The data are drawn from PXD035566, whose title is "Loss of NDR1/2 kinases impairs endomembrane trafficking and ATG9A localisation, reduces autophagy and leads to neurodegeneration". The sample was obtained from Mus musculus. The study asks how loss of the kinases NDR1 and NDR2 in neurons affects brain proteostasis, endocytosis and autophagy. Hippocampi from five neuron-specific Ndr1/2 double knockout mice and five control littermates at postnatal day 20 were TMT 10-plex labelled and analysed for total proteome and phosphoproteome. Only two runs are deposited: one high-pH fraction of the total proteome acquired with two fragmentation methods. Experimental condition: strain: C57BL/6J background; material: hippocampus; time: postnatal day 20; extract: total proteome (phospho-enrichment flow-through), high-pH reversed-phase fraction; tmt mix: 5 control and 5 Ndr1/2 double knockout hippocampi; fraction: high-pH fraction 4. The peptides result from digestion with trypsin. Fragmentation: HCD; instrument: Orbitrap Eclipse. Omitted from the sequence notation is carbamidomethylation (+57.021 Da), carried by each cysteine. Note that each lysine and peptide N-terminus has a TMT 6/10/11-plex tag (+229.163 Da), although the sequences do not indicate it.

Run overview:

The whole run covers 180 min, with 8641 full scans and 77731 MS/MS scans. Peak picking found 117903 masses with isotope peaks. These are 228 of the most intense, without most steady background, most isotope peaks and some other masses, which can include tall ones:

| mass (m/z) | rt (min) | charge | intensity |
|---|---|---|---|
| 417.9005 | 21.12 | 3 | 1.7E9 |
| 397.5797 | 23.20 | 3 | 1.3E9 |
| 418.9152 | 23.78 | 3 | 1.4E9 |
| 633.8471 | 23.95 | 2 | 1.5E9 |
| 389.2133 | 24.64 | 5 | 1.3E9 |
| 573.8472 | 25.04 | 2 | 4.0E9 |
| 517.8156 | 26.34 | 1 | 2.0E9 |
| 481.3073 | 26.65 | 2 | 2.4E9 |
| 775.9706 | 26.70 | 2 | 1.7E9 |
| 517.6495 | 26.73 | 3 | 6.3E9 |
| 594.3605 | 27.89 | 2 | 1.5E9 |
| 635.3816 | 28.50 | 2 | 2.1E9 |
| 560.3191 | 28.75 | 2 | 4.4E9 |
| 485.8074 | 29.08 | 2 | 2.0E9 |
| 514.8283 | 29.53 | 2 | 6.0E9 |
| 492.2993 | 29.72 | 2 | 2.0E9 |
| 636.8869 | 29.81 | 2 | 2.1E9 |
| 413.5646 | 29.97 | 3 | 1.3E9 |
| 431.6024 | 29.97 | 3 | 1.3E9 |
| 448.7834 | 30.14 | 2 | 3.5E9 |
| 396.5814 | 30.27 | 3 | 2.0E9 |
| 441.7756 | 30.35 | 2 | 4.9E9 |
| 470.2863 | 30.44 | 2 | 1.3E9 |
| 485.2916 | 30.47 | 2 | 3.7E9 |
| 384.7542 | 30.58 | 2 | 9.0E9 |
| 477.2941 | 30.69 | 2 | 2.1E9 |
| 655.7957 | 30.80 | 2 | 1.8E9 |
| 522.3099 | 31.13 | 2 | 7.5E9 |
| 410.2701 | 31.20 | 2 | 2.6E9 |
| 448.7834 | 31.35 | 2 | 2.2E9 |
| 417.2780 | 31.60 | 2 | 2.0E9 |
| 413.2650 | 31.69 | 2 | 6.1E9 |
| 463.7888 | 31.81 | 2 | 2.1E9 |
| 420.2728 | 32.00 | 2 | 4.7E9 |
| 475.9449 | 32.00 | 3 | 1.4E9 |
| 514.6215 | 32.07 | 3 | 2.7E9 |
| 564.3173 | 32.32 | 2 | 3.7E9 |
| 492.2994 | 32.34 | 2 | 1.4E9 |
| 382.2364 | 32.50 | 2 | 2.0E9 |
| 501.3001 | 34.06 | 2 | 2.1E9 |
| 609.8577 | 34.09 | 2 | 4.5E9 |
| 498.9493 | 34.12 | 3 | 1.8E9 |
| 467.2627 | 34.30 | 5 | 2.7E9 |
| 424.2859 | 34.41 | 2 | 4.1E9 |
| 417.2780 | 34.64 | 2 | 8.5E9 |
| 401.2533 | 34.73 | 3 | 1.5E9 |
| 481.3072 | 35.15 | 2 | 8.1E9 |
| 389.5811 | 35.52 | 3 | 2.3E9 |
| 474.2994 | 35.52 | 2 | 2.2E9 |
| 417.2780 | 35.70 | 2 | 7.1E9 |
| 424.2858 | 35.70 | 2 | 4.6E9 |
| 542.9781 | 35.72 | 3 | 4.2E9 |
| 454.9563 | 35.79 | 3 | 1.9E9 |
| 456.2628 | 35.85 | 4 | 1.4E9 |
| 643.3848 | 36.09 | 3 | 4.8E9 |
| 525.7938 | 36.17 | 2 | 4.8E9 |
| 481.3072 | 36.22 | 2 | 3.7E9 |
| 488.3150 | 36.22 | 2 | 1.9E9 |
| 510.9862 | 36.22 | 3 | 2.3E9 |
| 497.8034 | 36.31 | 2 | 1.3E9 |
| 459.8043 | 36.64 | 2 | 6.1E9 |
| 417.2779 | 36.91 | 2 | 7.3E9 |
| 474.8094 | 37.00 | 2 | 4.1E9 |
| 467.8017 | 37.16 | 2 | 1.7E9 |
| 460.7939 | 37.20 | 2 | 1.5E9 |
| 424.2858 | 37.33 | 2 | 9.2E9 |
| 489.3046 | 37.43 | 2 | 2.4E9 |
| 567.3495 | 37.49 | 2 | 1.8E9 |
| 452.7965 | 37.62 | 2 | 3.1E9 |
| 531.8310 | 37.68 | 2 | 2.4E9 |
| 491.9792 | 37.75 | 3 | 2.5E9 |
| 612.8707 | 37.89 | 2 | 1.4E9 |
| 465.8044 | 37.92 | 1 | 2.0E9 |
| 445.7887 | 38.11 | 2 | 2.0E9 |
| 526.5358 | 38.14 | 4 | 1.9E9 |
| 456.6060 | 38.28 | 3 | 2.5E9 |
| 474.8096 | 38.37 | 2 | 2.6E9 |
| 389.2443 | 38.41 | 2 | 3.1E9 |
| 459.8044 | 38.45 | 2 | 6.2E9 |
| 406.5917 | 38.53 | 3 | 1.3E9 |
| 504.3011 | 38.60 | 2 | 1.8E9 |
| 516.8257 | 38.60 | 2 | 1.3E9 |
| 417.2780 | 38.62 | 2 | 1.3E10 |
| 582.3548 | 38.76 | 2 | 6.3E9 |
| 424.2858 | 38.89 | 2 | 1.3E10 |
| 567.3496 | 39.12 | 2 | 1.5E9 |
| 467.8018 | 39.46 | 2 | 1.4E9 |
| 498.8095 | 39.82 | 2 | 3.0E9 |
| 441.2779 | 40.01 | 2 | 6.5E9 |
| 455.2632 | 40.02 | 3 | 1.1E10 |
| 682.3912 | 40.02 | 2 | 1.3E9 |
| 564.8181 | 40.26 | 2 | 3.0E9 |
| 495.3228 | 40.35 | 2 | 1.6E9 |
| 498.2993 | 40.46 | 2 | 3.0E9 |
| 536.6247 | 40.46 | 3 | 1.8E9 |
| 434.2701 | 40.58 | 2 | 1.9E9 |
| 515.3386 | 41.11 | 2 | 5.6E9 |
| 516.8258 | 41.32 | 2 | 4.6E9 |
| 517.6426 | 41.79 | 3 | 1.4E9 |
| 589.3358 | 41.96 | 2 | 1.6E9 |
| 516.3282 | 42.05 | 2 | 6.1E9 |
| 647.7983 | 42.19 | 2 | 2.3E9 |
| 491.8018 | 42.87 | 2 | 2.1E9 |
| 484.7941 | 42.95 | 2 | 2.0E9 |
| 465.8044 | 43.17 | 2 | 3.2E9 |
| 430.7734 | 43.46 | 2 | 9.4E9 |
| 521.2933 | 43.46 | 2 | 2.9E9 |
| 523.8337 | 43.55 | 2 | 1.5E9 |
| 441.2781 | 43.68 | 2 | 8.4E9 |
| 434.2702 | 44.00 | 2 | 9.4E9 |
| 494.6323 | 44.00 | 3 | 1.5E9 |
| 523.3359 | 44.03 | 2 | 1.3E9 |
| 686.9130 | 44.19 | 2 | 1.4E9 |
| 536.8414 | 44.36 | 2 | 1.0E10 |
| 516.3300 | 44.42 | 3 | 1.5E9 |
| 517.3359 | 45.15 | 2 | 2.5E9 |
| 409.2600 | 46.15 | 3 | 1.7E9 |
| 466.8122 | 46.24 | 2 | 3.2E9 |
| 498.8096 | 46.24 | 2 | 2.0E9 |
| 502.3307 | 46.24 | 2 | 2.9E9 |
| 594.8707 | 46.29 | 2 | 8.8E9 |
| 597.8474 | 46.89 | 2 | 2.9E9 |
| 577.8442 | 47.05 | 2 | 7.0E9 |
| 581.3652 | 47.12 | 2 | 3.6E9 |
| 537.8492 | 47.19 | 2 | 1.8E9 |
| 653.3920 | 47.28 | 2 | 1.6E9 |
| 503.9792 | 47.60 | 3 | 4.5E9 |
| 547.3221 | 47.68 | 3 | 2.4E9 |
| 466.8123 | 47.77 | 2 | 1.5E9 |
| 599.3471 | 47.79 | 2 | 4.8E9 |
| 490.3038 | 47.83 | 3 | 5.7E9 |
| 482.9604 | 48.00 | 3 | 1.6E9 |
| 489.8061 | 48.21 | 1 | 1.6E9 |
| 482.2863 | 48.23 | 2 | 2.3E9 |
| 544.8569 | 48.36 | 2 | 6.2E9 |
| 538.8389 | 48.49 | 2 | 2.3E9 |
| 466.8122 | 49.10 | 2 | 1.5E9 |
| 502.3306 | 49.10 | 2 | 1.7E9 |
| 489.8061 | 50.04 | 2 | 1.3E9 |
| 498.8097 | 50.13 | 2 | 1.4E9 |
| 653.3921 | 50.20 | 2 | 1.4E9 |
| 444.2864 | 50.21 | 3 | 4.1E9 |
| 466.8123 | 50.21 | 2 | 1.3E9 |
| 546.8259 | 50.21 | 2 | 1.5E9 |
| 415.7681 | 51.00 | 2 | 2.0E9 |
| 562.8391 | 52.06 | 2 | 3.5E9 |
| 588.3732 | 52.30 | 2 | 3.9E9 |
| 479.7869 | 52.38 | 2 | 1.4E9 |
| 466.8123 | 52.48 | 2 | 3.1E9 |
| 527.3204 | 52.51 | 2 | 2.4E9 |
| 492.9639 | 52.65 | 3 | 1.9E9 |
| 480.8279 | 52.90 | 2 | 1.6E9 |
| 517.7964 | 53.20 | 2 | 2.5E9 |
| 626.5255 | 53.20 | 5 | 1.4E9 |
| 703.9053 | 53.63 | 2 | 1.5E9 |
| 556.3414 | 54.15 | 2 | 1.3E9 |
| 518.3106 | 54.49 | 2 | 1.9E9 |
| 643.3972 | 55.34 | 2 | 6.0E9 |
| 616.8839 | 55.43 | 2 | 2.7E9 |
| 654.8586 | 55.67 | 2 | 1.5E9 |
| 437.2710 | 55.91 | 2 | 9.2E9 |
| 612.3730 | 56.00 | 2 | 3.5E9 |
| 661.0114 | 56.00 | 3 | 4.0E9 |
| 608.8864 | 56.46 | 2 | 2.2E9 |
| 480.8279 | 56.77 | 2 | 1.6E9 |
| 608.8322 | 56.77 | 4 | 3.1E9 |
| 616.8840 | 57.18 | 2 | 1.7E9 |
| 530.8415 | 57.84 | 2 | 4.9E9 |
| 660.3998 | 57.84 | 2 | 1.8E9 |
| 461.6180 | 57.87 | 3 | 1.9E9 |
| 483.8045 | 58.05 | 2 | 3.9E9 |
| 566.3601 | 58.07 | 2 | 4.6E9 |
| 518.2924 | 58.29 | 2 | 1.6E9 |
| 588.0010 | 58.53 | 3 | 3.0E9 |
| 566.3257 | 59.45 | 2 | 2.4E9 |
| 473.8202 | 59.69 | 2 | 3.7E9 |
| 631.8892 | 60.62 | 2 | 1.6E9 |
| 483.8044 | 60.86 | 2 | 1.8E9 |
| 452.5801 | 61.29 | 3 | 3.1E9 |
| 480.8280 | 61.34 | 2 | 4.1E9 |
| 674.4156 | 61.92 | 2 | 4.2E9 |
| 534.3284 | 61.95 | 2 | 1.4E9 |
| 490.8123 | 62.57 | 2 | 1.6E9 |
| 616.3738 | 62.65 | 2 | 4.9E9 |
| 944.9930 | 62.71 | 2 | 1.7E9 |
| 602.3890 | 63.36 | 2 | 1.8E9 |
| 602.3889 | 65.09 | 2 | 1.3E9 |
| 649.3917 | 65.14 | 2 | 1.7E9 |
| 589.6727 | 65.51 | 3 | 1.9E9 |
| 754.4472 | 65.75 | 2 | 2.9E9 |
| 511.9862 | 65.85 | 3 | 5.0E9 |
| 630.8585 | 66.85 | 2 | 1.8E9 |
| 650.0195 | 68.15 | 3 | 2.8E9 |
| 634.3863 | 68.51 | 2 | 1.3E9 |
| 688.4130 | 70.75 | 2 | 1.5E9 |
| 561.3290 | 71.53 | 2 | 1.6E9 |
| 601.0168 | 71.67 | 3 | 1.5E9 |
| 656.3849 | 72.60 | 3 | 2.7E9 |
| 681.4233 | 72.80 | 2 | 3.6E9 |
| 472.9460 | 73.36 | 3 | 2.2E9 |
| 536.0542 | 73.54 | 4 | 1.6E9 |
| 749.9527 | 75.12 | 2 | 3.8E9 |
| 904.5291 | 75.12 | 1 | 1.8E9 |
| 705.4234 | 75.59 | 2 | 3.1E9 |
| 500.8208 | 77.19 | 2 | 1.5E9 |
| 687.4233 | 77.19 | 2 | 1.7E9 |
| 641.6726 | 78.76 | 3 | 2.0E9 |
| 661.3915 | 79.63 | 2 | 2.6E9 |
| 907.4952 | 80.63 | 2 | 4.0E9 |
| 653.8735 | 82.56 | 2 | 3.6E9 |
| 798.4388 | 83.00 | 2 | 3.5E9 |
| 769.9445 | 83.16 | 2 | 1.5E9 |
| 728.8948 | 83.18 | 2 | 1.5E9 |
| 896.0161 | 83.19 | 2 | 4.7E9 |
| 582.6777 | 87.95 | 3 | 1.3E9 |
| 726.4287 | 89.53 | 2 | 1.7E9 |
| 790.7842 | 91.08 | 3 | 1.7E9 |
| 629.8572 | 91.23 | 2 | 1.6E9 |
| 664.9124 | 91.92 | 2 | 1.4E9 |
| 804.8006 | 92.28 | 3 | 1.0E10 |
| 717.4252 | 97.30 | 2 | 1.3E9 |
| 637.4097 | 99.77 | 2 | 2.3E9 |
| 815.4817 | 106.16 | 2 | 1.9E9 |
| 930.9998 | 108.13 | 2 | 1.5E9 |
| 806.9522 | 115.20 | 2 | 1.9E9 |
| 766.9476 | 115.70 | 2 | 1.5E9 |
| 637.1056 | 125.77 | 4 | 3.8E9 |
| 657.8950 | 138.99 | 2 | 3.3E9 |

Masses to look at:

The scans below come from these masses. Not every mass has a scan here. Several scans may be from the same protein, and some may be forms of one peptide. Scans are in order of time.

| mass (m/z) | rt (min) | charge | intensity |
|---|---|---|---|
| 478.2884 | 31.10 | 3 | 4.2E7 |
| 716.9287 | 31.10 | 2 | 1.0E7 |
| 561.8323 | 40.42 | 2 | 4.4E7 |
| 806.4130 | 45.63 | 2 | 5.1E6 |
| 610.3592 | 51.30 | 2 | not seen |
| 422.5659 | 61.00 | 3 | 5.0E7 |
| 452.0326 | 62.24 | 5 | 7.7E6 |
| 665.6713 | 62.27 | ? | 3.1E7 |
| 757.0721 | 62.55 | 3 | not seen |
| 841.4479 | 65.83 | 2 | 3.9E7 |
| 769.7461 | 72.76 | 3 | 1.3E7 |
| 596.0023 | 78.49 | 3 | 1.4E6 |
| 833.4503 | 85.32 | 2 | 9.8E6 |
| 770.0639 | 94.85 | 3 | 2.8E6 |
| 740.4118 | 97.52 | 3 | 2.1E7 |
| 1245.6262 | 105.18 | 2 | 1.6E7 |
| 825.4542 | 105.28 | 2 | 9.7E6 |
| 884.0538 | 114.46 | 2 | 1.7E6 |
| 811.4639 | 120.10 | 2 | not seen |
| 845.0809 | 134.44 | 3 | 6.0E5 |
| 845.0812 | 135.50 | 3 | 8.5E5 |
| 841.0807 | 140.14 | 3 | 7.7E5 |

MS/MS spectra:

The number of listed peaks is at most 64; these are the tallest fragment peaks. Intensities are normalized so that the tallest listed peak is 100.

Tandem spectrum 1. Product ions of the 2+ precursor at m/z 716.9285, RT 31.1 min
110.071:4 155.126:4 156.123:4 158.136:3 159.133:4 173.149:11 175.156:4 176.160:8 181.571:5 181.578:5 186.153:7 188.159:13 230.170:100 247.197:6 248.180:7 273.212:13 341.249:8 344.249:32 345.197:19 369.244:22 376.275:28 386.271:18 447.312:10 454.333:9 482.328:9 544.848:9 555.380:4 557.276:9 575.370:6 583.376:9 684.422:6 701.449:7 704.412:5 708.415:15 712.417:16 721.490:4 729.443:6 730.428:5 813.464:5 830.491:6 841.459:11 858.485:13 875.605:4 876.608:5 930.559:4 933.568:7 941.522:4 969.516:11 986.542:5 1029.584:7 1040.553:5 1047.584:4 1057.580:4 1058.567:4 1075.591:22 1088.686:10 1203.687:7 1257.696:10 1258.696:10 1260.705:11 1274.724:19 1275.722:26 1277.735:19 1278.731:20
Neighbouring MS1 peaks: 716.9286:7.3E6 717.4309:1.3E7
Proposed sequence: RLTEEQAK - 99%
Protein: Disks large homolog 2 (Dlg2, Q91XM9)
Ion assignments: 230.170 [cleaved tag], 376.275 [y(1)], 386.271 [b(1)], 447.312 [y(2)], 482.328 [b(2)-NH3], 575.370 [y(3)], 583.376 [b(3)-NH3], 701.449 [a(4)], 704.412 [y(4)], 708.415 [parent-NH3 2+], 712.417 [b(4)-NH3], 729.443 [b(4)], 830.491 [a(5)], 841.459 [b(5)-NH3], 858.485 [b(5)], 969.516 [b(6)-NH3], 986.542 [b(6)], 1029.584 [y(7)-H2O], 1040.553 [b(7)-NH3], 1047.584 [y(7)], 1057.580 [b(7)]

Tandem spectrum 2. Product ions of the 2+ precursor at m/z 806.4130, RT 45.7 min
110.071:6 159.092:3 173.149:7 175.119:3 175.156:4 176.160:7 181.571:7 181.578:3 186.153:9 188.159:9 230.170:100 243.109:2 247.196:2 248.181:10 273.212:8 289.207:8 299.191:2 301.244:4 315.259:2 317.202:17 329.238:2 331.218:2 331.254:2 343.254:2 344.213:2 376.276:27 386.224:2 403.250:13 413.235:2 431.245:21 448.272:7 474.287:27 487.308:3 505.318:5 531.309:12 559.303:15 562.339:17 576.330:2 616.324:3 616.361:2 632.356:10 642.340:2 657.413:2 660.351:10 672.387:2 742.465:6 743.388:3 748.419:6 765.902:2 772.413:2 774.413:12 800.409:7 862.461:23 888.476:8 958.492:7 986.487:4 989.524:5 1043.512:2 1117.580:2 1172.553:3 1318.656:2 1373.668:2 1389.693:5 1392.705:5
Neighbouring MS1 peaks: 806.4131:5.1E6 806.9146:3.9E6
Proposed sequence: SNQTM(+15.99)GWGEK - 99%
Protein: Mitogen-activated protein kinase kinase kinase kinase 4 (Map4k4, P97820)
Ion assignments: 159.092 [Imm-W], 230.170 [cleaved tag], 289.207 [a(1)], 317.202 [b(1)], 376.276 [y(1)], 403.250 [a(2)], 413.235 [b(2)-H2O], 431.245 [b(2)], 487.308 [y(2)-H2O], 505.318 [y(2)], 531.309 [a(3)], 559.303 [b(3)], 562.339 [y(3)], 632.356 [a(4)], 642.340 [b(4)-H2O], 660.351 [b(4)], 743.388 [b(5)-CH4SO], 748.419 [y(4)], 774.413 [parent-CH4SO 2+], 800.409 [b(6)-CH4SO], 888.476 [y(6)-CH4SO], 986.487 [b(7)-CH4SO], 989.524 [y(7)-CH4SO], 1043.512 [b(8)-CH4SO], 1117.580 [y(8)-CH4SO], 1172.553 [b(9)-CH4SO]

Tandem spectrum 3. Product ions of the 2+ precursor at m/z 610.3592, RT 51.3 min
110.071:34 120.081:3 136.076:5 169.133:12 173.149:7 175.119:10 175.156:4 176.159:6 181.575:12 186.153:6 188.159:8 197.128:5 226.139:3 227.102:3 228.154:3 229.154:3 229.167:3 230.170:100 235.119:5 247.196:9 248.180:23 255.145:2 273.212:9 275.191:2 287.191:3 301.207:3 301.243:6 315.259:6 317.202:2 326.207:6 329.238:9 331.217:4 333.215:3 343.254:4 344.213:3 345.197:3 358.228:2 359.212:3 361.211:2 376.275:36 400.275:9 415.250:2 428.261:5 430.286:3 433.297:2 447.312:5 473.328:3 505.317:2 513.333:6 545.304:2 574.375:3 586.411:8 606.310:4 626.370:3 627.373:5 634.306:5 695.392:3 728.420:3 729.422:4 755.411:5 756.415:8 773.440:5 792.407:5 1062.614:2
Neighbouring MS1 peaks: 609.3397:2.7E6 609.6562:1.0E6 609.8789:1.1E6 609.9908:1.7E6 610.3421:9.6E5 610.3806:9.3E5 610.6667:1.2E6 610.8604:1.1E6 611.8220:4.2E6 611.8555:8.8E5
Proposed sequence: MSGEPIK - 90%
Protein: Regulation of nuclear pre-mRNA domain-containing protein 2 (Rprd2, Q6NXI6)
Ion assignments: 230.170 [cleaved tag], 333.215 [a(1)], 358.228 [y(4) 2+], 361.211 [b(1)], 376.275 [y(1)], 586.411 [y(3)], 606.310 [a(4)], 634.306 [b(4)]

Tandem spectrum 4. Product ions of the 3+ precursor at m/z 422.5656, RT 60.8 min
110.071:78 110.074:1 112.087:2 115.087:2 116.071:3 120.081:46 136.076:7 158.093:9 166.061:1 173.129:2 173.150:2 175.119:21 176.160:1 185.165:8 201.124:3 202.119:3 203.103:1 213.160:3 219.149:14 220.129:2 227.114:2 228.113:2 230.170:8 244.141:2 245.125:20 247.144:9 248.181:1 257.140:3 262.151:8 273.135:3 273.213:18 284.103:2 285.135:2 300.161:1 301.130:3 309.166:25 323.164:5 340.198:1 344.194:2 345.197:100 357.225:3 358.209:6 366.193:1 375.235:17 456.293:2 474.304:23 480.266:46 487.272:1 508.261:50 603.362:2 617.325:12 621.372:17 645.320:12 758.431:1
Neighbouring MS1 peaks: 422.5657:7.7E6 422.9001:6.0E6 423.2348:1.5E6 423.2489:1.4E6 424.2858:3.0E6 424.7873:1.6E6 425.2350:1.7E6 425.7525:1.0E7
Proposed sequence: DYHFVISR - 99%
Protein: Disks large homolog 2 (Dlg2, Q91XM9)
Ion assignments: 110.071 [Imm-H], 112.087 [Imm-R-NH3], 120.081 [Imm-F], 136.076 [Imm-Y], 158.093 [y(1)-NH3], 173.129 [int(IS-CO)], 175.119 [y(1)], 185.165 [int(VI-CO)], 201.124 [int(IS)], 213.160 [int(VI)], 219.149 [int(FV-CO)], 230.170 [cleaved tag], 244.141 [y(2)-H2O], 245.125 [y(2)-NH3], 247.144 [int(FV)], 257.140 [int(HF-CO)], 262.151 [y(2)], 273.135 [int(YH-CO)], 285.135 [int(HF)], 301.130 [int(YH)], 323.164 [b(3) 2+], 345.197 [b(1)], 357.225 [y(3)-H2O], 358.209 [y(3)-NH3], 375.235 [y(3)], 456.293 [y(4)-H2O], 474.304 [y(4)], 480.266 [a(2)], 508.261 [b(2)], 603.362 [y(5)-H2O], 617.325 [a(3)], 621.372 [y(5)], 645.320 [b(3)], 758.431 [y(6)]

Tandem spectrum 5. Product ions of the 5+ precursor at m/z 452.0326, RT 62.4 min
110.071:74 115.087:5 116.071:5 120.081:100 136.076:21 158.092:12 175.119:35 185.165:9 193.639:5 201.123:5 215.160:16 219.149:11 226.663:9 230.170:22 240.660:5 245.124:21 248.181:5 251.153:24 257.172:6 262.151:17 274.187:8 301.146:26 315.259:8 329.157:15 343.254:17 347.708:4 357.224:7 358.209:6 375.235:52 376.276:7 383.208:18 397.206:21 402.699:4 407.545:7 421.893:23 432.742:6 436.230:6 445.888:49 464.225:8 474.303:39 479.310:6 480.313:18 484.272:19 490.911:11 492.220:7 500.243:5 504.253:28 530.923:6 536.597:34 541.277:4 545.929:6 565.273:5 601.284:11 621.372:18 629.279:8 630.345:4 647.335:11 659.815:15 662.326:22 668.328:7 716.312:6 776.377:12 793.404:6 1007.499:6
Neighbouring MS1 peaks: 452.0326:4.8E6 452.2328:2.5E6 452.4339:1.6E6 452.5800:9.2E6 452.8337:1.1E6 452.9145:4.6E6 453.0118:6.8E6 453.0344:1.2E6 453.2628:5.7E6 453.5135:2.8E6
Against scan 4, this peptide measures about 990.45 Da heavier. Shared peaks include scan 4's y(1), y(2), y(3), y(4) and y(5).
Proposed sequence: RDYEVDGRDYHFVISR - 99%
Protein: Disks large homolog 2 (Dlg2, Q91XM9)
Ion assignments: 110.071 [Imm-H], 120.081 [Imm-F], 136.076 [Imm-Y], 158.092 [y(1)-NH3], 175.119 [y(1)], 193.639 [b(1) 2+], 201.123 [int(IS)], 230.170 [cleaved tag], 245.124 [y(2)-NH3], 251.153 [b(2) 2+], 262.151 [y(2)], 329.157 [int(DGR)], 357.224 [y(3)-H2O], 358.209 [y(3)-NH3], 375.235 [y(3)], 397.206 [b(4) 2+], 407.545 [b(8) 3+], 445.888 [b(9) 3+], 474.303 [y(4)], 484.272 [b(2)-NH3], 492.220 [int(GRDY)], 500.243 [b(10) 3+], 504.253 [b(6) 2+], 545.929 [b(11) 3+], 621.372 [y(5)], 647.335 [b(3)-NH3], 659.815 [b(9)-NH3 2+], 668.328 [b(9) 2+], 776.377 [b(4)-NH3], 793.404 [b(4)], 1007.499 [b(6)]

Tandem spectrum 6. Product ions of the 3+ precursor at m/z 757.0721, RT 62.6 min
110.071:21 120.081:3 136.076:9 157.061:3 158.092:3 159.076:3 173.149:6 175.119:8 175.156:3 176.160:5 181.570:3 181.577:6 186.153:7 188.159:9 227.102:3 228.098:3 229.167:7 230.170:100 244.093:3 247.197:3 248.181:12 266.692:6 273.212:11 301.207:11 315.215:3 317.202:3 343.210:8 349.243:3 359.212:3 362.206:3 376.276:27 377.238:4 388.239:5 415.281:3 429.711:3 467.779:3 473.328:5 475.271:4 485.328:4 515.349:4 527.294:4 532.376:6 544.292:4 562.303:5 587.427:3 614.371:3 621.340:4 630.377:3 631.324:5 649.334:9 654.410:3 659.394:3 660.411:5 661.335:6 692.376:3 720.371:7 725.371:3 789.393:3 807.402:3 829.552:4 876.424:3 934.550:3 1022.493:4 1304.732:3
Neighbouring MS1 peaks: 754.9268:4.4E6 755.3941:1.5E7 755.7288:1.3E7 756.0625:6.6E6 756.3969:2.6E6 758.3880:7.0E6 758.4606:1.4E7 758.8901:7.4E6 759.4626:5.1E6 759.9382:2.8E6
Proposed sequence: ASSSSASSAGALESSLDRK - 99%
Protein: Regulation of nuclear pre-mRNA domain-containing protein 2 (Rprd2, Q6NXI6)
Ion assignments: 230.170 [cleaved tag], 266.692 [y(2) 2+], 273.212 [a(1)], 301.207 [b(1)], 376.276 [y(1)], 388.239 [b(2)], 467.779 [y(6) 2+], 475.271 [b(3)], 515.349 [y(2)-NH3], 532.376 [y(2)], 544.292 [b(4)-H2O], 562.303 [b(4)], 621.340 [a(5)], 630.377 [y(3)-NH3], 631.324 [b(5)-H2O], 649.334 [b(5)], 692.376 [a(6)], 720.371 [b(6)], 789.393 [b(7)-H2O], 807.402 [b(7)], 876.424 [b(8)-H2O], 934.550 [y(6)], 1022.493 [b(10)], 1304.732 [y(10)]

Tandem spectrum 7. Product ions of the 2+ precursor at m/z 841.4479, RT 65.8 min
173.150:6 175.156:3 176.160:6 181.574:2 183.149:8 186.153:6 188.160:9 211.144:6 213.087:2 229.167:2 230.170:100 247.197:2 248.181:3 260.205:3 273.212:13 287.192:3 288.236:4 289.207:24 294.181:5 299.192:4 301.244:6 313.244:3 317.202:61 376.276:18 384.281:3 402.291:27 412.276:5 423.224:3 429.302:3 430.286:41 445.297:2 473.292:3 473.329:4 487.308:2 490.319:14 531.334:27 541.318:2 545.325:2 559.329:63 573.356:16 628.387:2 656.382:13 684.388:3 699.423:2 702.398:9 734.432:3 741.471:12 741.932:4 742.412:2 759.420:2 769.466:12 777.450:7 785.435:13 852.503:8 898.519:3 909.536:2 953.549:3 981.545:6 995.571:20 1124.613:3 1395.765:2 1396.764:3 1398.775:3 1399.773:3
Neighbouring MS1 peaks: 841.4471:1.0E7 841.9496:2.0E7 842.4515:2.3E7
Proposed sequence: SLEPLM(+15.99)EM(+15.99)NK - 99%
Protein: Disks large homolog 2 (Dlg2, Q91XM9)
Ion assignments: 183.149 [int(PL-CO)], 211.144 [int(PL)], 230.170 [cleaved tag], 289.207 [a(1)], 317.202 [b(1)], 376.276 [y(1)], 402.291 [a(2)], 412.276 [b(2)-H2O], 430.286 [b(2)], 473.292 [y(2)-NH3], 490.319 [y(2)], 531.334 [a(3)], 541.318 [b(3)-H2O], 559.329 [b(3)], 573.356 [y(3)-CH4SO], 628.387 [a(4)], 656.382 [b(4)], 702.398 [y(4)-CH4SO], 741.471 [a(5)], 769.466 [b(5)], 852.503 [b(6)-CH4SO], 981.545 [b(7)-CH4SO]

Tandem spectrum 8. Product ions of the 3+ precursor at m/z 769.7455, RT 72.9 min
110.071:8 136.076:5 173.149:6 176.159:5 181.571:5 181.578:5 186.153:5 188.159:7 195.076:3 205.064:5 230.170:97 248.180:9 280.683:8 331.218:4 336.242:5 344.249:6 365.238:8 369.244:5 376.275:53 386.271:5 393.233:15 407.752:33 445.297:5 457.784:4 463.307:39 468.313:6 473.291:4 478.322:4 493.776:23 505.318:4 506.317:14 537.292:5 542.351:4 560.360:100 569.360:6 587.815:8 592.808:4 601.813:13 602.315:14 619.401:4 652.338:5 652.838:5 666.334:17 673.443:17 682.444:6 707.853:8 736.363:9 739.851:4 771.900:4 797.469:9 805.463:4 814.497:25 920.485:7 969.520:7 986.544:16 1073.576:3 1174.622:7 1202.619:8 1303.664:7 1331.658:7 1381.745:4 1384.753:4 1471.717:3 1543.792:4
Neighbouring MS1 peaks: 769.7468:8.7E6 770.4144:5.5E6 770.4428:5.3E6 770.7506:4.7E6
Proposed sequence: RVTLDGDSEEM(+15.99)GVIPSK - 99%
Protein: Disks large homolog 2 (Dlg2, Q91XM9)
Ion assignments: 205.064 [int(M(+15.99)G)], 230.170 [cleaved tag], 280.683 [y(3) 2+], 376.275 [y(1)], 386.271 [b(1)], 407.752 [b(5) 2+], 445.297 [y(2)-H2O], 463.307 [y(2)], 468.313 [b(2)-NH3], 493.776 [b(7) 2+], 537.292 [b(8) 2+], 542.351 [y(3)-H2O], 560.360 [y(3)], 569.360 [b(3)-NH3], 592.808 [b(9)-H2O 2+], 601.813 [b(9) 2+], 602.315 [b(9) 2+ isotope], 652.338 [y(10)-H2O 2+], 652.838 [y(10)-NH3 2+], 666.334 [b(10) 2+], 673.443 [y(4)], 682.444 [b(4)-NH3], 739.851 [b(11) 2+], 797.469 [b(5)-NH3], 814.497 [b(5)], 969.520 [b(7)-NH3], 986.544 [b(7)], 1073.576 [b(8)], 1174.622 [a(9)], 1202.619 [b(9)], 1303.664 [y(10)-H2O], 1331.658 [b(10)], 1471.717 [b(12)-CH4SO]

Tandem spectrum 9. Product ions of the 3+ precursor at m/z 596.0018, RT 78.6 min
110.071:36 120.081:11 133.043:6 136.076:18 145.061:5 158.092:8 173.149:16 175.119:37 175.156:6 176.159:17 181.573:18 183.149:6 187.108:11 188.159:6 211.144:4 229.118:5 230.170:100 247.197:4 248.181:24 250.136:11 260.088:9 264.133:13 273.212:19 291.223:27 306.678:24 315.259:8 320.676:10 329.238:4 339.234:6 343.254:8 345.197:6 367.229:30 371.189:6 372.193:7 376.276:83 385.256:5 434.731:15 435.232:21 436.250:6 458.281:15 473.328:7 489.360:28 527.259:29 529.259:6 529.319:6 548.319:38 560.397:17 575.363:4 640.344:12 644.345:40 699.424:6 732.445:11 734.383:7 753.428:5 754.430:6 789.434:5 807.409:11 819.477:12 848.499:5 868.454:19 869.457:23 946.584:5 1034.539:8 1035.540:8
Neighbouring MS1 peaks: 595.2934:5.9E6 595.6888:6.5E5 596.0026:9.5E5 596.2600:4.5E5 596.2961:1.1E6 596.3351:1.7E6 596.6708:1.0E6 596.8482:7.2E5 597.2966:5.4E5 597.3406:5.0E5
Proposed sequence: HCILDVSGN(+0.98)AIK - 98%
Protein: Disks large homolog 2 (Dlg2, Q91XM9) (or a close relative)
Ion assignments: 110.071 [Imm-H], 133.043 [Imm-C(cam)], 230.170 [cleaved tag], 260.088 [int(SGN(+0.98))], 264.133 [b(2) 2+], 320.676 [b(3) 2+], 339.234 [a(1)], 367.229 [b(1)], 376.276 [y(1)], 434.731 [b(5) 2+], 489.360 [y(2)], 527.259 [b(2)], 560.397 [y(3)], 640.344 [b(3)], 732.445 [y(5)], 753.428 [b(4)], 819.477 [y(6)], 868.454 [b(5)]

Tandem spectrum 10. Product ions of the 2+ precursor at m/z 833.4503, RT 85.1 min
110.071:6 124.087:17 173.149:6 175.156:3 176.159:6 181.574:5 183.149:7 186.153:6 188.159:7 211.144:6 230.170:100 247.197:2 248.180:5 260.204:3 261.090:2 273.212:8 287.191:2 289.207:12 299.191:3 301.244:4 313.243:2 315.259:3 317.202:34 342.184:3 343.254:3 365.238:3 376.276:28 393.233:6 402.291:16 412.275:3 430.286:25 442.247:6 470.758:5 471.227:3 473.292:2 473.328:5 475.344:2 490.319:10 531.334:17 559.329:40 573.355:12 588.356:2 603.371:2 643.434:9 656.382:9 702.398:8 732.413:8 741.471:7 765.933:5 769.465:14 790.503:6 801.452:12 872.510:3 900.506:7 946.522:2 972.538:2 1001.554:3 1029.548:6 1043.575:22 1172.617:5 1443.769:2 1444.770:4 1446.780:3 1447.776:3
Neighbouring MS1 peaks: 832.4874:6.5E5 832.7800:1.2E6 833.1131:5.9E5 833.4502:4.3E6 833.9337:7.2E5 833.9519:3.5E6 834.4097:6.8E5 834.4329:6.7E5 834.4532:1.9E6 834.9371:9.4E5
Against scan 7, this peptide measures about 16.00 Da lighter. Recurring here: that scan's b(1), b(2), b(3), b(4), b(5), y(1) and y(2).
Proposed sequence: SLEPLMEM(+15.99)NK - 99%
Protein: Disks large homolog 2 (Dlg2, Q91XM9)
Ion assignments: 230.170 [cleaved tag], 289.207 [a(1)], 317.202 [b(1)], 342.184 [int(PLM)], 376.276 [y(1)], 402.291 [a(2)], 412.275 [b(2)-H2O], 430.286 [b(2)], 471.227 [int(EPLM)], 473.292 [y(2)-NH3], 490.319 [y(2)], 531.334 [a(3)], 559.329 [b(3)], 573.355 [y(3)-CH4SO], 656.382 [b(4)], 702.398 [y(4)-CH4SO], 741.471 [a(5)], 769.465 [b(5)], 801.452 [parent-CH4SO 2+], 872.510 [a(6)], 900.506 [b(6)], 946.522 [y(6)-CH4SO], 1001.554 [a(7)], 1029.548 [b(7)], 1043.575 [y(7)-CH4SO], 1172.617 [y(8)-CH4SO]

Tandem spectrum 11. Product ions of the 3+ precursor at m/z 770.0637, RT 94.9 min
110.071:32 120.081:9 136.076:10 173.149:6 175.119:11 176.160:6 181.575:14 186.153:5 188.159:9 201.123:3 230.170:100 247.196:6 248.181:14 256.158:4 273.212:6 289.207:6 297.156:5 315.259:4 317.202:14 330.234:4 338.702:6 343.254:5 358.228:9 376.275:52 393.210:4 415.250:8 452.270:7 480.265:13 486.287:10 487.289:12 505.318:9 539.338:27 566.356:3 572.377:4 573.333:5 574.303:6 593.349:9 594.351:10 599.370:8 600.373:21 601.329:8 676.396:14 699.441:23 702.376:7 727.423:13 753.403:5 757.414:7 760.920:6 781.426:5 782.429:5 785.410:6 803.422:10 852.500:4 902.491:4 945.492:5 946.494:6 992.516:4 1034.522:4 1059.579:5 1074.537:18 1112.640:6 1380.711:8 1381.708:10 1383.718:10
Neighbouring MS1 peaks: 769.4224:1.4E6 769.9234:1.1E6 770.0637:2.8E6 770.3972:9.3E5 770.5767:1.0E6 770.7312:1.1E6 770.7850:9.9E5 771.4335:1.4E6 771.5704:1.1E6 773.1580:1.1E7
Proposed sequence: QGWTTVGDLEGCVHYK - 99%
Protein: Mitogen-activated protein kinase kinase kinase kinase 4 (Map4k4, P97820)
Ion assignments: 110.071 [Imm-H], 136.076 [Imm-Y], 230.170 [cleaved tag], 330.234 [a(1)], 338.702 [y(3) 2+], 358.228 [b(1)], 376.275 [y(1)], 415.250 [b(2)], 539.338 [y(2)], 573.333 [a(3)], 601.329 [b(3)], 676.396 [y(3)], 702.376 [b(4)], 785.410 [b(5)-H2O], 803.422 [b(5)], 902.491 [b(6)], 992.516 [y(6)], 1074.537 [b(8)]

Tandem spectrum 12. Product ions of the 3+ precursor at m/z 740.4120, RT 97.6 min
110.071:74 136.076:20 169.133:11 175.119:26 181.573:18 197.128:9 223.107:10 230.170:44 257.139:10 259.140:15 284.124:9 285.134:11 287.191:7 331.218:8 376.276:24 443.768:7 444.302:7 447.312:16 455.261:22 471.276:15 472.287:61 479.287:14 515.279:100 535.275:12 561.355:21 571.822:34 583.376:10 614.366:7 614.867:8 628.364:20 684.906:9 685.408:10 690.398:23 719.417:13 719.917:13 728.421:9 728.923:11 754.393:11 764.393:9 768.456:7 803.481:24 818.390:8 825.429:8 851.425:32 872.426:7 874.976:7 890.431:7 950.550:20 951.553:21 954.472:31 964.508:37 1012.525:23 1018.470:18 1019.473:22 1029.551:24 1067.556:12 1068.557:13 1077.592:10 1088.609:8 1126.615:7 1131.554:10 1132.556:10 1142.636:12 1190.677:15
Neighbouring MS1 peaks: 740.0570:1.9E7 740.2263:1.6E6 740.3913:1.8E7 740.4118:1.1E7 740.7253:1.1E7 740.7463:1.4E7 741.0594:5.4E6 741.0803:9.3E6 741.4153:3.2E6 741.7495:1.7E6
Proposed sequence: TLRGQEDLILSYEPVTR - 99%
Protein: Disks large homolog 2 (Dlg2, Q91XM9)
Ion assignments: 136.076 [Imm-Y], 169.133 [int(PV-CO)], 175.119 [y(1)], 197.128 [int(PV)], 230.170 [cleaved tag], 259.140 [y(2)-NH3], 331.218 [b(1)], 444.302 [b(2)], 455.261 [y(4)-NH3], 472.287 [y(4)], 515.279 [b(7) 2+], 571.822 [b(8) 2+], 583.376 [b(3)-NH3], 628.364 [b(9) 2+], 684.906 [b(10) 2+], 685.408 [b(10) 2+ isotope], 719.417 [b(11)-H2O 2+], 719.917 [b(11)-H2O 2+ isotope], 728.421 [b(11) 2+], 728.923 [b(11) 2+ isotope], 764.393 [y(6)], 768.456 [b(5)-NH3], 851.425 [y(7)], 964.508 [y(8)], 1012.525 [b(7)-NH3], 1029.551 [b(7)], 1077.592 [y(9)], 1142.636 [b(8)], 1190.677 [y(10)]
Probably mixed in: GM(+15.99)TPGEAEIHFLENAK, 3+, precursor 740.06. Ions: 376.276 [y(1)], 447.312 [y(2)], 535.275 [b(3)], 561.355 [y(3)], 690.398 [y(4)], 803.481 [y(5)], 818.390 [b(6)], 950.550 [y(6)], 1018.470 [b(8)], 1131.554 [b(9)]

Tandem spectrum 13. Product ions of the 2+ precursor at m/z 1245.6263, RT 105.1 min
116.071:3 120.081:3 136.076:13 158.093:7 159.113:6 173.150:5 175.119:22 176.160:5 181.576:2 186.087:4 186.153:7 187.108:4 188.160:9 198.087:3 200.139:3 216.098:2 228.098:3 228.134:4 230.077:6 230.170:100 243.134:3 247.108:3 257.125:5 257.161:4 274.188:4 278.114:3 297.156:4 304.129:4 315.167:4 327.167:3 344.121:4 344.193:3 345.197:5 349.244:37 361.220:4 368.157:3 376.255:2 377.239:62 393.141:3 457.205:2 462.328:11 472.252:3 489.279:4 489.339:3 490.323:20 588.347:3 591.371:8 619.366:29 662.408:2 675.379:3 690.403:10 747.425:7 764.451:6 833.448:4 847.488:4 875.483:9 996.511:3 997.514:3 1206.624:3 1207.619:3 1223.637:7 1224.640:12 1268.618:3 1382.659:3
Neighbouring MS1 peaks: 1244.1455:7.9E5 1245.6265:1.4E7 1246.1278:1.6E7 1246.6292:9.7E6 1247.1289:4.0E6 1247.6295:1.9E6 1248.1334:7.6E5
Proposed sequence: FIEAGQYNDNLYGTSVQSVR - 99%
Protein: Disks large homolog 2 (Dlg2, Q91XM9)
Ion assignments: 120.081 [Imm-F], 136.076 [Imm-Y], 158.093 [y(1)-NH3], 159.113 [int(SV-CO)], 175.119 [y(1)], 186.087 [int(GQ)], 187.108 [int(SV)], 198.087 [int(QS-H2O)], 200.139 [int(NL-CO)], 216.098 [int(QS)], 228.134 [int(NL)], 230.077 [int(ND)], 230.170 [cleaved tag], 243.134 [int(IE)], 257.125 [int(AGQ)], 257.161 [y(2)-NH3], 274.188 [y(2)], 278.114 [int(YN)], 297.156 [int(SVQ-H2O)], 315.167 [int(SVQ)], 344.121 [int(NDN)], 344.193 [y(3)-NH3], 349.244 [a(1)], 361.220 [y(3)], 377.239 [b(1)], 393.141 [int(YND)], 457.205 [int(NDNL)], 462.328 [a(2)], 472.252 [y(4)-NH3], 489.279 [y(4)], 490.323 [b(2)], 588.347 [y(5)], 591.371 [a(3)], 619.366 [b(3)], 662.408 [a(4)], 675.379 [y(6)], 690.403 [b(4)], 747.425 [b(5)], 833.448 [y(8)], 847.488 [a(6)], 875.483 [b(6)], 996.511 [y(9)], 1223.637 [y(11)]

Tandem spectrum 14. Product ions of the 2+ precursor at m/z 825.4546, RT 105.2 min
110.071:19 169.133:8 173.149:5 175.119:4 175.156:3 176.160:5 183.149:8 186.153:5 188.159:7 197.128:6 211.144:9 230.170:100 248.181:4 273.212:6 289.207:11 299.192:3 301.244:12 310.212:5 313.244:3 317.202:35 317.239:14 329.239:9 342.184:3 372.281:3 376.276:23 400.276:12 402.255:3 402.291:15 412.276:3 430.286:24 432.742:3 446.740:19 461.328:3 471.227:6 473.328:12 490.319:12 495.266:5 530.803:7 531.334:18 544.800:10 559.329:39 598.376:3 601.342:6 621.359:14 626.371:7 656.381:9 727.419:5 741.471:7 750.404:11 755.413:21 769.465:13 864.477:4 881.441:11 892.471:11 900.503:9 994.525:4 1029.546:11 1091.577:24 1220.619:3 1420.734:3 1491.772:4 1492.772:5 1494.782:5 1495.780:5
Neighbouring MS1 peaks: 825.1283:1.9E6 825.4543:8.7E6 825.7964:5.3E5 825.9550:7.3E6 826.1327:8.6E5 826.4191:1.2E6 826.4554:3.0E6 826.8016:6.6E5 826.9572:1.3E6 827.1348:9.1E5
Relative to scan 10, the neutral mass is about 15.99 Da lighter. Recurring here: that scan's b(2), b(3), b(4), b(5), b(6), b(7), y(1) and y(2).
Proposed sequence: SLEPLMEMNK - 99%
Protein: Disks large homolog 2 (Dlg2, Q91XM9)
Ion assignments: 183.149 [int(PL-CO)], 211.144 [int(PL)], 230.170 [cleaved tag], 289.207 [a(1)], 317.202 [b(1)], 342.184 [int(PLM)], 376.276 [y(1)], 402.291 [a(2)], 412.276 [b(2)-H2O], 430.286 [b(2)], 471.227 [int(EPLM)], 490.319 [y(2)], 531.334 [a(3)], 559.329 [b(3)], 621.359 [y(3)], 656.381 [b(4)], 741.471 [a(5)], 750.404 [y(4)], 769.465 [b(5)], 881.441 [y(5)], 900.503 [b(6)], 994.525 [y(6)], 1029.546 [b(7)], 1091.577 [y(7)], 1220.619 [y(8)]

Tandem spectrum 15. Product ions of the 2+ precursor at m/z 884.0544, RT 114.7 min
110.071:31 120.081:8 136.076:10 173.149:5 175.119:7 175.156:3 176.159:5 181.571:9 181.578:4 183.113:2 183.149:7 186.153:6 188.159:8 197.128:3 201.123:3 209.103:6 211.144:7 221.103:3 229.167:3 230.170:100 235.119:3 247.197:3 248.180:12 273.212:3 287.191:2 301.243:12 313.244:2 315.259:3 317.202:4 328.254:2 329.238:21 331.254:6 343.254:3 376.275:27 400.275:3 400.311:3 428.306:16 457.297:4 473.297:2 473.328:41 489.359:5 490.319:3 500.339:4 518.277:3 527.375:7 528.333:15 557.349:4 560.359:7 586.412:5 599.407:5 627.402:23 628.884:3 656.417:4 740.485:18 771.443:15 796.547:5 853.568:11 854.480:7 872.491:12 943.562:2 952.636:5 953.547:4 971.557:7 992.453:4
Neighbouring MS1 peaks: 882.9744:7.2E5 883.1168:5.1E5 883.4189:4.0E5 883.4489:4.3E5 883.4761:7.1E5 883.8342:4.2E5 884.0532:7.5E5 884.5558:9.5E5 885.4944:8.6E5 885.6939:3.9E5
Proposed sequence: VVVEDTVPIIPK - 99%
Protein: Short transient receptor potential channel 4 (Trpc4, Q9QUQ5)
Ion assignments: 230.170 [cleaved tag], 301.243 [a(1)], 329.238 [b(1)], 376.275 [y(1)], 400.311 [a(2)], 428.306 [b(2)], 473.328 [y(2)], 490.319 [y(7)-NH3 2+], 527.375 [b(3)], 586.412 [y(3)], 656.417 [b(4)], 771.443 [b(5)], 796.547 [y(5)], 854.480 [b(6)-H2O], 872.491 [b(6)], 943.562 [a(7)], 953.547 [b(7)-H2O], 971.557 [b(7)]

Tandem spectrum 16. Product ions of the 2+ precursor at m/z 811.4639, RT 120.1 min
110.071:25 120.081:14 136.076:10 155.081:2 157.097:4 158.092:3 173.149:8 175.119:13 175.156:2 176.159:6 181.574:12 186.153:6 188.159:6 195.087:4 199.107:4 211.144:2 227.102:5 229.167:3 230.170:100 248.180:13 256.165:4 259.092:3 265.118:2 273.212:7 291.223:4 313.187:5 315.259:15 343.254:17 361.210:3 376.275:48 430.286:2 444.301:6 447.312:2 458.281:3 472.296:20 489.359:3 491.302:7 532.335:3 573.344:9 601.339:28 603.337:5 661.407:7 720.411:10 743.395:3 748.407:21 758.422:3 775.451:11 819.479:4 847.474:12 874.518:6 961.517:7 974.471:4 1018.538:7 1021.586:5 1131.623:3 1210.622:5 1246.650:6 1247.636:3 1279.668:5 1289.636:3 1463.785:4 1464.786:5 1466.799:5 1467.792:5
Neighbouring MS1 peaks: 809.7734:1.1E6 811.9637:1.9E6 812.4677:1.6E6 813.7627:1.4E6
Proposed sequence: LEEFVNGLDK - 99%
Protein: Regulation of nuclear pre-mRNA domain-containing protein 2 (Rprd2, Q6NXI6)
Ion assignments: 120.081 [Imm-F], 230.170 [cleaved tag], 259.092 [int(EE)], 315.259 [a(1)], 343.254 [b(1)], 376.275 [y(1)], 444.301 [a(2)], 472.296 [b(2)], 491.302 [y(2)], 573.344 [a(3)], 601.339 [b(3)], 661.407 [y(4)], 720.411 [a(4)], 748.407 [b(4)], 758.422 [y(5)-NH3], 775.451 [y(5)], 819.479 [a(5)], 847.474 [b(5)], 874.518 [y(6)], 961.517 [b(6)], 1018.538 [b(7)], 1021.586 [y(7)], 1131.623 [b(8)], 1246.650 [b(9)], 1279.668 [y(9)]

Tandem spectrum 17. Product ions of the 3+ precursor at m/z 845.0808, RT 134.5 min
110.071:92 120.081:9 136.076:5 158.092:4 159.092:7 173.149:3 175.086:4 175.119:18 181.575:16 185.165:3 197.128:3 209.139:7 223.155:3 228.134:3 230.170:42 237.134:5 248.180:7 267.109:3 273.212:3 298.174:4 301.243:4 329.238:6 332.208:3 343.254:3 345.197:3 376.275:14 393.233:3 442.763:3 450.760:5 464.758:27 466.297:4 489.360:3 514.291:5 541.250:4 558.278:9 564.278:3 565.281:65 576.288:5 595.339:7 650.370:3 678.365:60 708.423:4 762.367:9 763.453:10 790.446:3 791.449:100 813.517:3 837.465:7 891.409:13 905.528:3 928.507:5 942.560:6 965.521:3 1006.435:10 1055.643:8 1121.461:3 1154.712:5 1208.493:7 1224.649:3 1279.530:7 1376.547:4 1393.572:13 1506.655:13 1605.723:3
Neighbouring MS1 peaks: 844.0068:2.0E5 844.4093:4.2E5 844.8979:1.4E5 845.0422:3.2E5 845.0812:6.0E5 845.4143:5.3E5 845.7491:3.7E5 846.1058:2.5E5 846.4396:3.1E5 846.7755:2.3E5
Proposed sequence: YGDILHVINASDDEWW(+15.99)QAR - 70%
Protein: Disks large homolog 2 (Dlg2, Q91XM9) (or a close relative), if the peptide is right
Ion assignments: 110.071 [Imm-H], 136.076 [Imm-Y], 158.092 [y(1)-NH3], 159.092 [Imm-W], 175.119 [y(1)], 209.139 [int(HV-CO)], 228.134 [int(IN)], 230.170 [cleaved tag], 237.134 [int(HV)], 393.233 [b(1)], 464.758 [b(6) 2+], 514.291 [b(7) 2+], 558.278 [y(4)-H2O], 565.281 [b(3)], 576.288 [y(4)], 650.370 [a(4)], 678.365 [b(4)], 762.367 [y(5)], 763.453 [a(5)], 791.449 [b(5)], 891.409 [y(6)], 928.507 [b(6)], 1006.435 [y(7)], 1121.461 [y(8)], 1208.493 [y(9)], 1279.530 [y(10)], 1376.547 [y(11)-NH3], 1393.572 [y(11)], 1506.655 [y(12)], 1605.723 [y(13)]

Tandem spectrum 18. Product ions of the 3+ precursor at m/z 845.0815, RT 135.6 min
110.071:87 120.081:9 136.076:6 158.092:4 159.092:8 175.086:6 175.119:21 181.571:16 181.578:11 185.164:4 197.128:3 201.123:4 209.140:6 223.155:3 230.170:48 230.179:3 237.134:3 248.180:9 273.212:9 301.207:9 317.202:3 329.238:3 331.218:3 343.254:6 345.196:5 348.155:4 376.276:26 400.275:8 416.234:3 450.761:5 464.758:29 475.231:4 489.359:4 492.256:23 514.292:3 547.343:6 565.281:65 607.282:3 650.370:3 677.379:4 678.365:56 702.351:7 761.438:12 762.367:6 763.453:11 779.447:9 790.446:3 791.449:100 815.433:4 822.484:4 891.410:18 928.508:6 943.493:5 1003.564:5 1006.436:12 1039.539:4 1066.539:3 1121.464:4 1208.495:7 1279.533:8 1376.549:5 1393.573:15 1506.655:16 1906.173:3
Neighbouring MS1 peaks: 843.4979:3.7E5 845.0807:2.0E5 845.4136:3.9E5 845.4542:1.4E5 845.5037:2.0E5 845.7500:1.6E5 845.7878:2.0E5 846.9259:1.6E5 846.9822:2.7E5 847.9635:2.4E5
Proposed sequence: YGDILHVINASDDEW(+15.99)WQAR - 35%; YGDILHVINASDDEWW(+15.99)QAR - 35%
Positional isomers that this scan does not fully resolve.
Protein: Disks large homolog 2 (Dlg2, Q91XM9) (or a close relative), if the peptide is right
Ion assignments for the first candidate: 110.071 [Imm-H], 136.076 [Imm-Y], 158.092 [y(1)-NH3], 159.092 [Imm-W], 175.119 [y(1)], 209.140 [int(HV-CO)], 230.170 [cleaved tag], 237.134 [int(HV)], 464.758 [b(6) 2+], 514.292 [b(7) 2+], 565.281 [b(3)], 650.370 [a(4)], 678.365 [b(4)], 762.367 [y(5)], 763.453 [a(5)], 791.449 [b(5)], 891.410 [y(6)], 928.508 [b(6)], 1006.436 [y(7)], 1121.464 [y(8)], 1208.495 [y(9)], 1279.533 [y(10)], 1376.549 [y(11)-NH3], 1393.573 [y(11)], 1506.655 [y(12)]

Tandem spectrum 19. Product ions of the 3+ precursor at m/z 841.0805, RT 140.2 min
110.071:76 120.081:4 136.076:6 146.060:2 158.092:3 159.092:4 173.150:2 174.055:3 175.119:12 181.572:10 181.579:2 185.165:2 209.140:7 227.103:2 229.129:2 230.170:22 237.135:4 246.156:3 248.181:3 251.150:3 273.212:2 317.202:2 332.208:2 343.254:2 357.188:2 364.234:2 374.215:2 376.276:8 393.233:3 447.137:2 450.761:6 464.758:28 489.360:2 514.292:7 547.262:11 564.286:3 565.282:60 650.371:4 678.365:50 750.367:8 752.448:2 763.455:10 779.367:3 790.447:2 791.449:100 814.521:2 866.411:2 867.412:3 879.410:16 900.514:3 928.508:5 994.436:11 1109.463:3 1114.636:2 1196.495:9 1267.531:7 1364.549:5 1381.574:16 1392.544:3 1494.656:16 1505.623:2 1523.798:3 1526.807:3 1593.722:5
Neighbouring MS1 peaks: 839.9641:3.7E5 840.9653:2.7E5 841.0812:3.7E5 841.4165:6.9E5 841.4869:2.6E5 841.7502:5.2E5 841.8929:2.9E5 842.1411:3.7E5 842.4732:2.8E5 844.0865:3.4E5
Proposed sequence: YGDILHVINASDDEWW(+3.99)QAR - 85%
Protein: Disks large homolog 2 (Dlg2, Q91XM9) (or a close relative)
Ion assignments: 110.071 [Imm-H], 136.076 [Imm-Y], 158.092 [y(1)-NH3], 159.092 [Imm-W], 175.119 [y(1)], 209.140 [int(HV-CO)], 229.129 [y(2)-NH3], 230.170 [cleaved tag], 237.135 [int(HV)], 246.156 [y(2)], 251.150 [int(LH)], 357.188 [y(3)-NH3], 364.234 [int(ILH)], 374.215 [y(3)], 393.233 [b(1)], 447.137 [int(SDDE)], 464.758 [b(6) 2+], 514.292 [b(7) 2+], 564.286 [y(4)], 565.282 [b(3)], 650.371 [a(4)], 678.365 [b(4)], 750.367 [y(5)], 763.455 [a(5)], 791.449 [b(5)], 879.410 [y(6)], 900.514 [a(6)], 928.508 [b(6)], 994.436 [y(7)], 1109.463 [y(8)], 1196.495 [y(9)], 1267.531 [y(10)], 1364.549 [y(11)-NH3], 1381.574 [y(11)], 1494.656 [y(12)], 1593.722 [y(13)]

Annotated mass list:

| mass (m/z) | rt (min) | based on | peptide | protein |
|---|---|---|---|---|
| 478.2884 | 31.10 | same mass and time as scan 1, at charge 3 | RLTEEQAK | Dlg2 |
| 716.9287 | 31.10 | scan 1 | RLTEEQAK | Dlg2 |
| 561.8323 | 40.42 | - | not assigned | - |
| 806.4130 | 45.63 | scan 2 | SNQTM(+15.99)GWGEK | Map4k4 |
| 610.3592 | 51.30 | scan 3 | MSGEPIK | Rprd2 |
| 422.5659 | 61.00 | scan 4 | DYHFVISR | Dlg2 |
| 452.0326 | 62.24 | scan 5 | RDYEVDGRDYHFVISR | Dlg2 |
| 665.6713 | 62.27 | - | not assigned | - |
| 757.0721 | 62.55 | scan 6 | ASSSSASSAGALESSLDRK | Rprd2 |
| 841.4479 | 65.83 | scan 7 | SLEPLM(+15.99)EM(+15.99)NK | Dlg2 |
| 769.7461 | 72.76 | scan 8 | RVTLDGDSEEM(+15.99)GVIPSK | Dlg2 |
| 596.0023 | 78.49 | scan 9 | HCILDVSGN(+0.98)AIK | Dlg2 (or a close relative) |
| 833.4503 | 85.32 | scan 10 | SLEPLMEM(+15.99)NK | Dlg2 |
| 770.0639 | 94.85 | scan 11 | QGWTTVGDLEGCVHYK | Map4k4 |
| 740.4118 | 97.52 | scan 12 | TLRGQEDLILSYEPVTR | Dlg2 |
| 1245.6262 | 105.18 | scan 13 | FIEAGQYNDNLYGTSVQSVR | Dlg2 |
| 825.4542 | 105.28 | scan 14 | SLEPLMEMNK | Dlg2 |
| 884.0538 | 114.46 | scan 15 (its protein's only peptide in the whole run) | VVVEDTVPIIPK | Trpc4 (rests on one peptide) |
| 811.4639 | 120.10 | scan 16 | LEEFVNGLDK | Rprd2 |
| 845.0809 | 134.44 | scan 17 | YGDILHVINASDDEWW(+15.99)QAR (uncertain) | Dlg2 (or a close relative), if the peptide is right |
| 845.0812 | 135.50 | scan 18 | YGDILHVINASDDEW(+15.99)WQAR (only a guess) | Dlg2 (or a close relative), if the peptide is right |
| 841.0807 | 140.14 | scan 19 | YGDILHVINASDDEWW(+3.99)QAR | Dlg2 (or a close relative) |

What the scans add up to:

- Scans 1, 4, 5, 7, 8, 9, 10, 12, 13, 14 and 19: 9 peptides of Disks large homolog 2 (Dlg2, Q91XM9). These scans cover residues 564-599, 640-656, 699-714, 726-745, 753-764 and 782-799 of its 852 residues. 2 of the peptides could also come from a close relative. Scans 17 and 18 may belong here too.
- Scans 2 and 11: 2 peptides of Mitogen-activated protein kinase kinase kinase kinase 4 (Map4k4, P97820). These scans cover residues 1006-1021 and 1164-1173 of its 1233 residues.
- Scans 3, 6 and 16: 3 peptides of Regulation of nuclear pre-mRNA domain-containing protein 2 (Rprd2, Q6NXI6). These scans cover residues 12-30, 268-277 and 1116-1122 of its 1469 residues.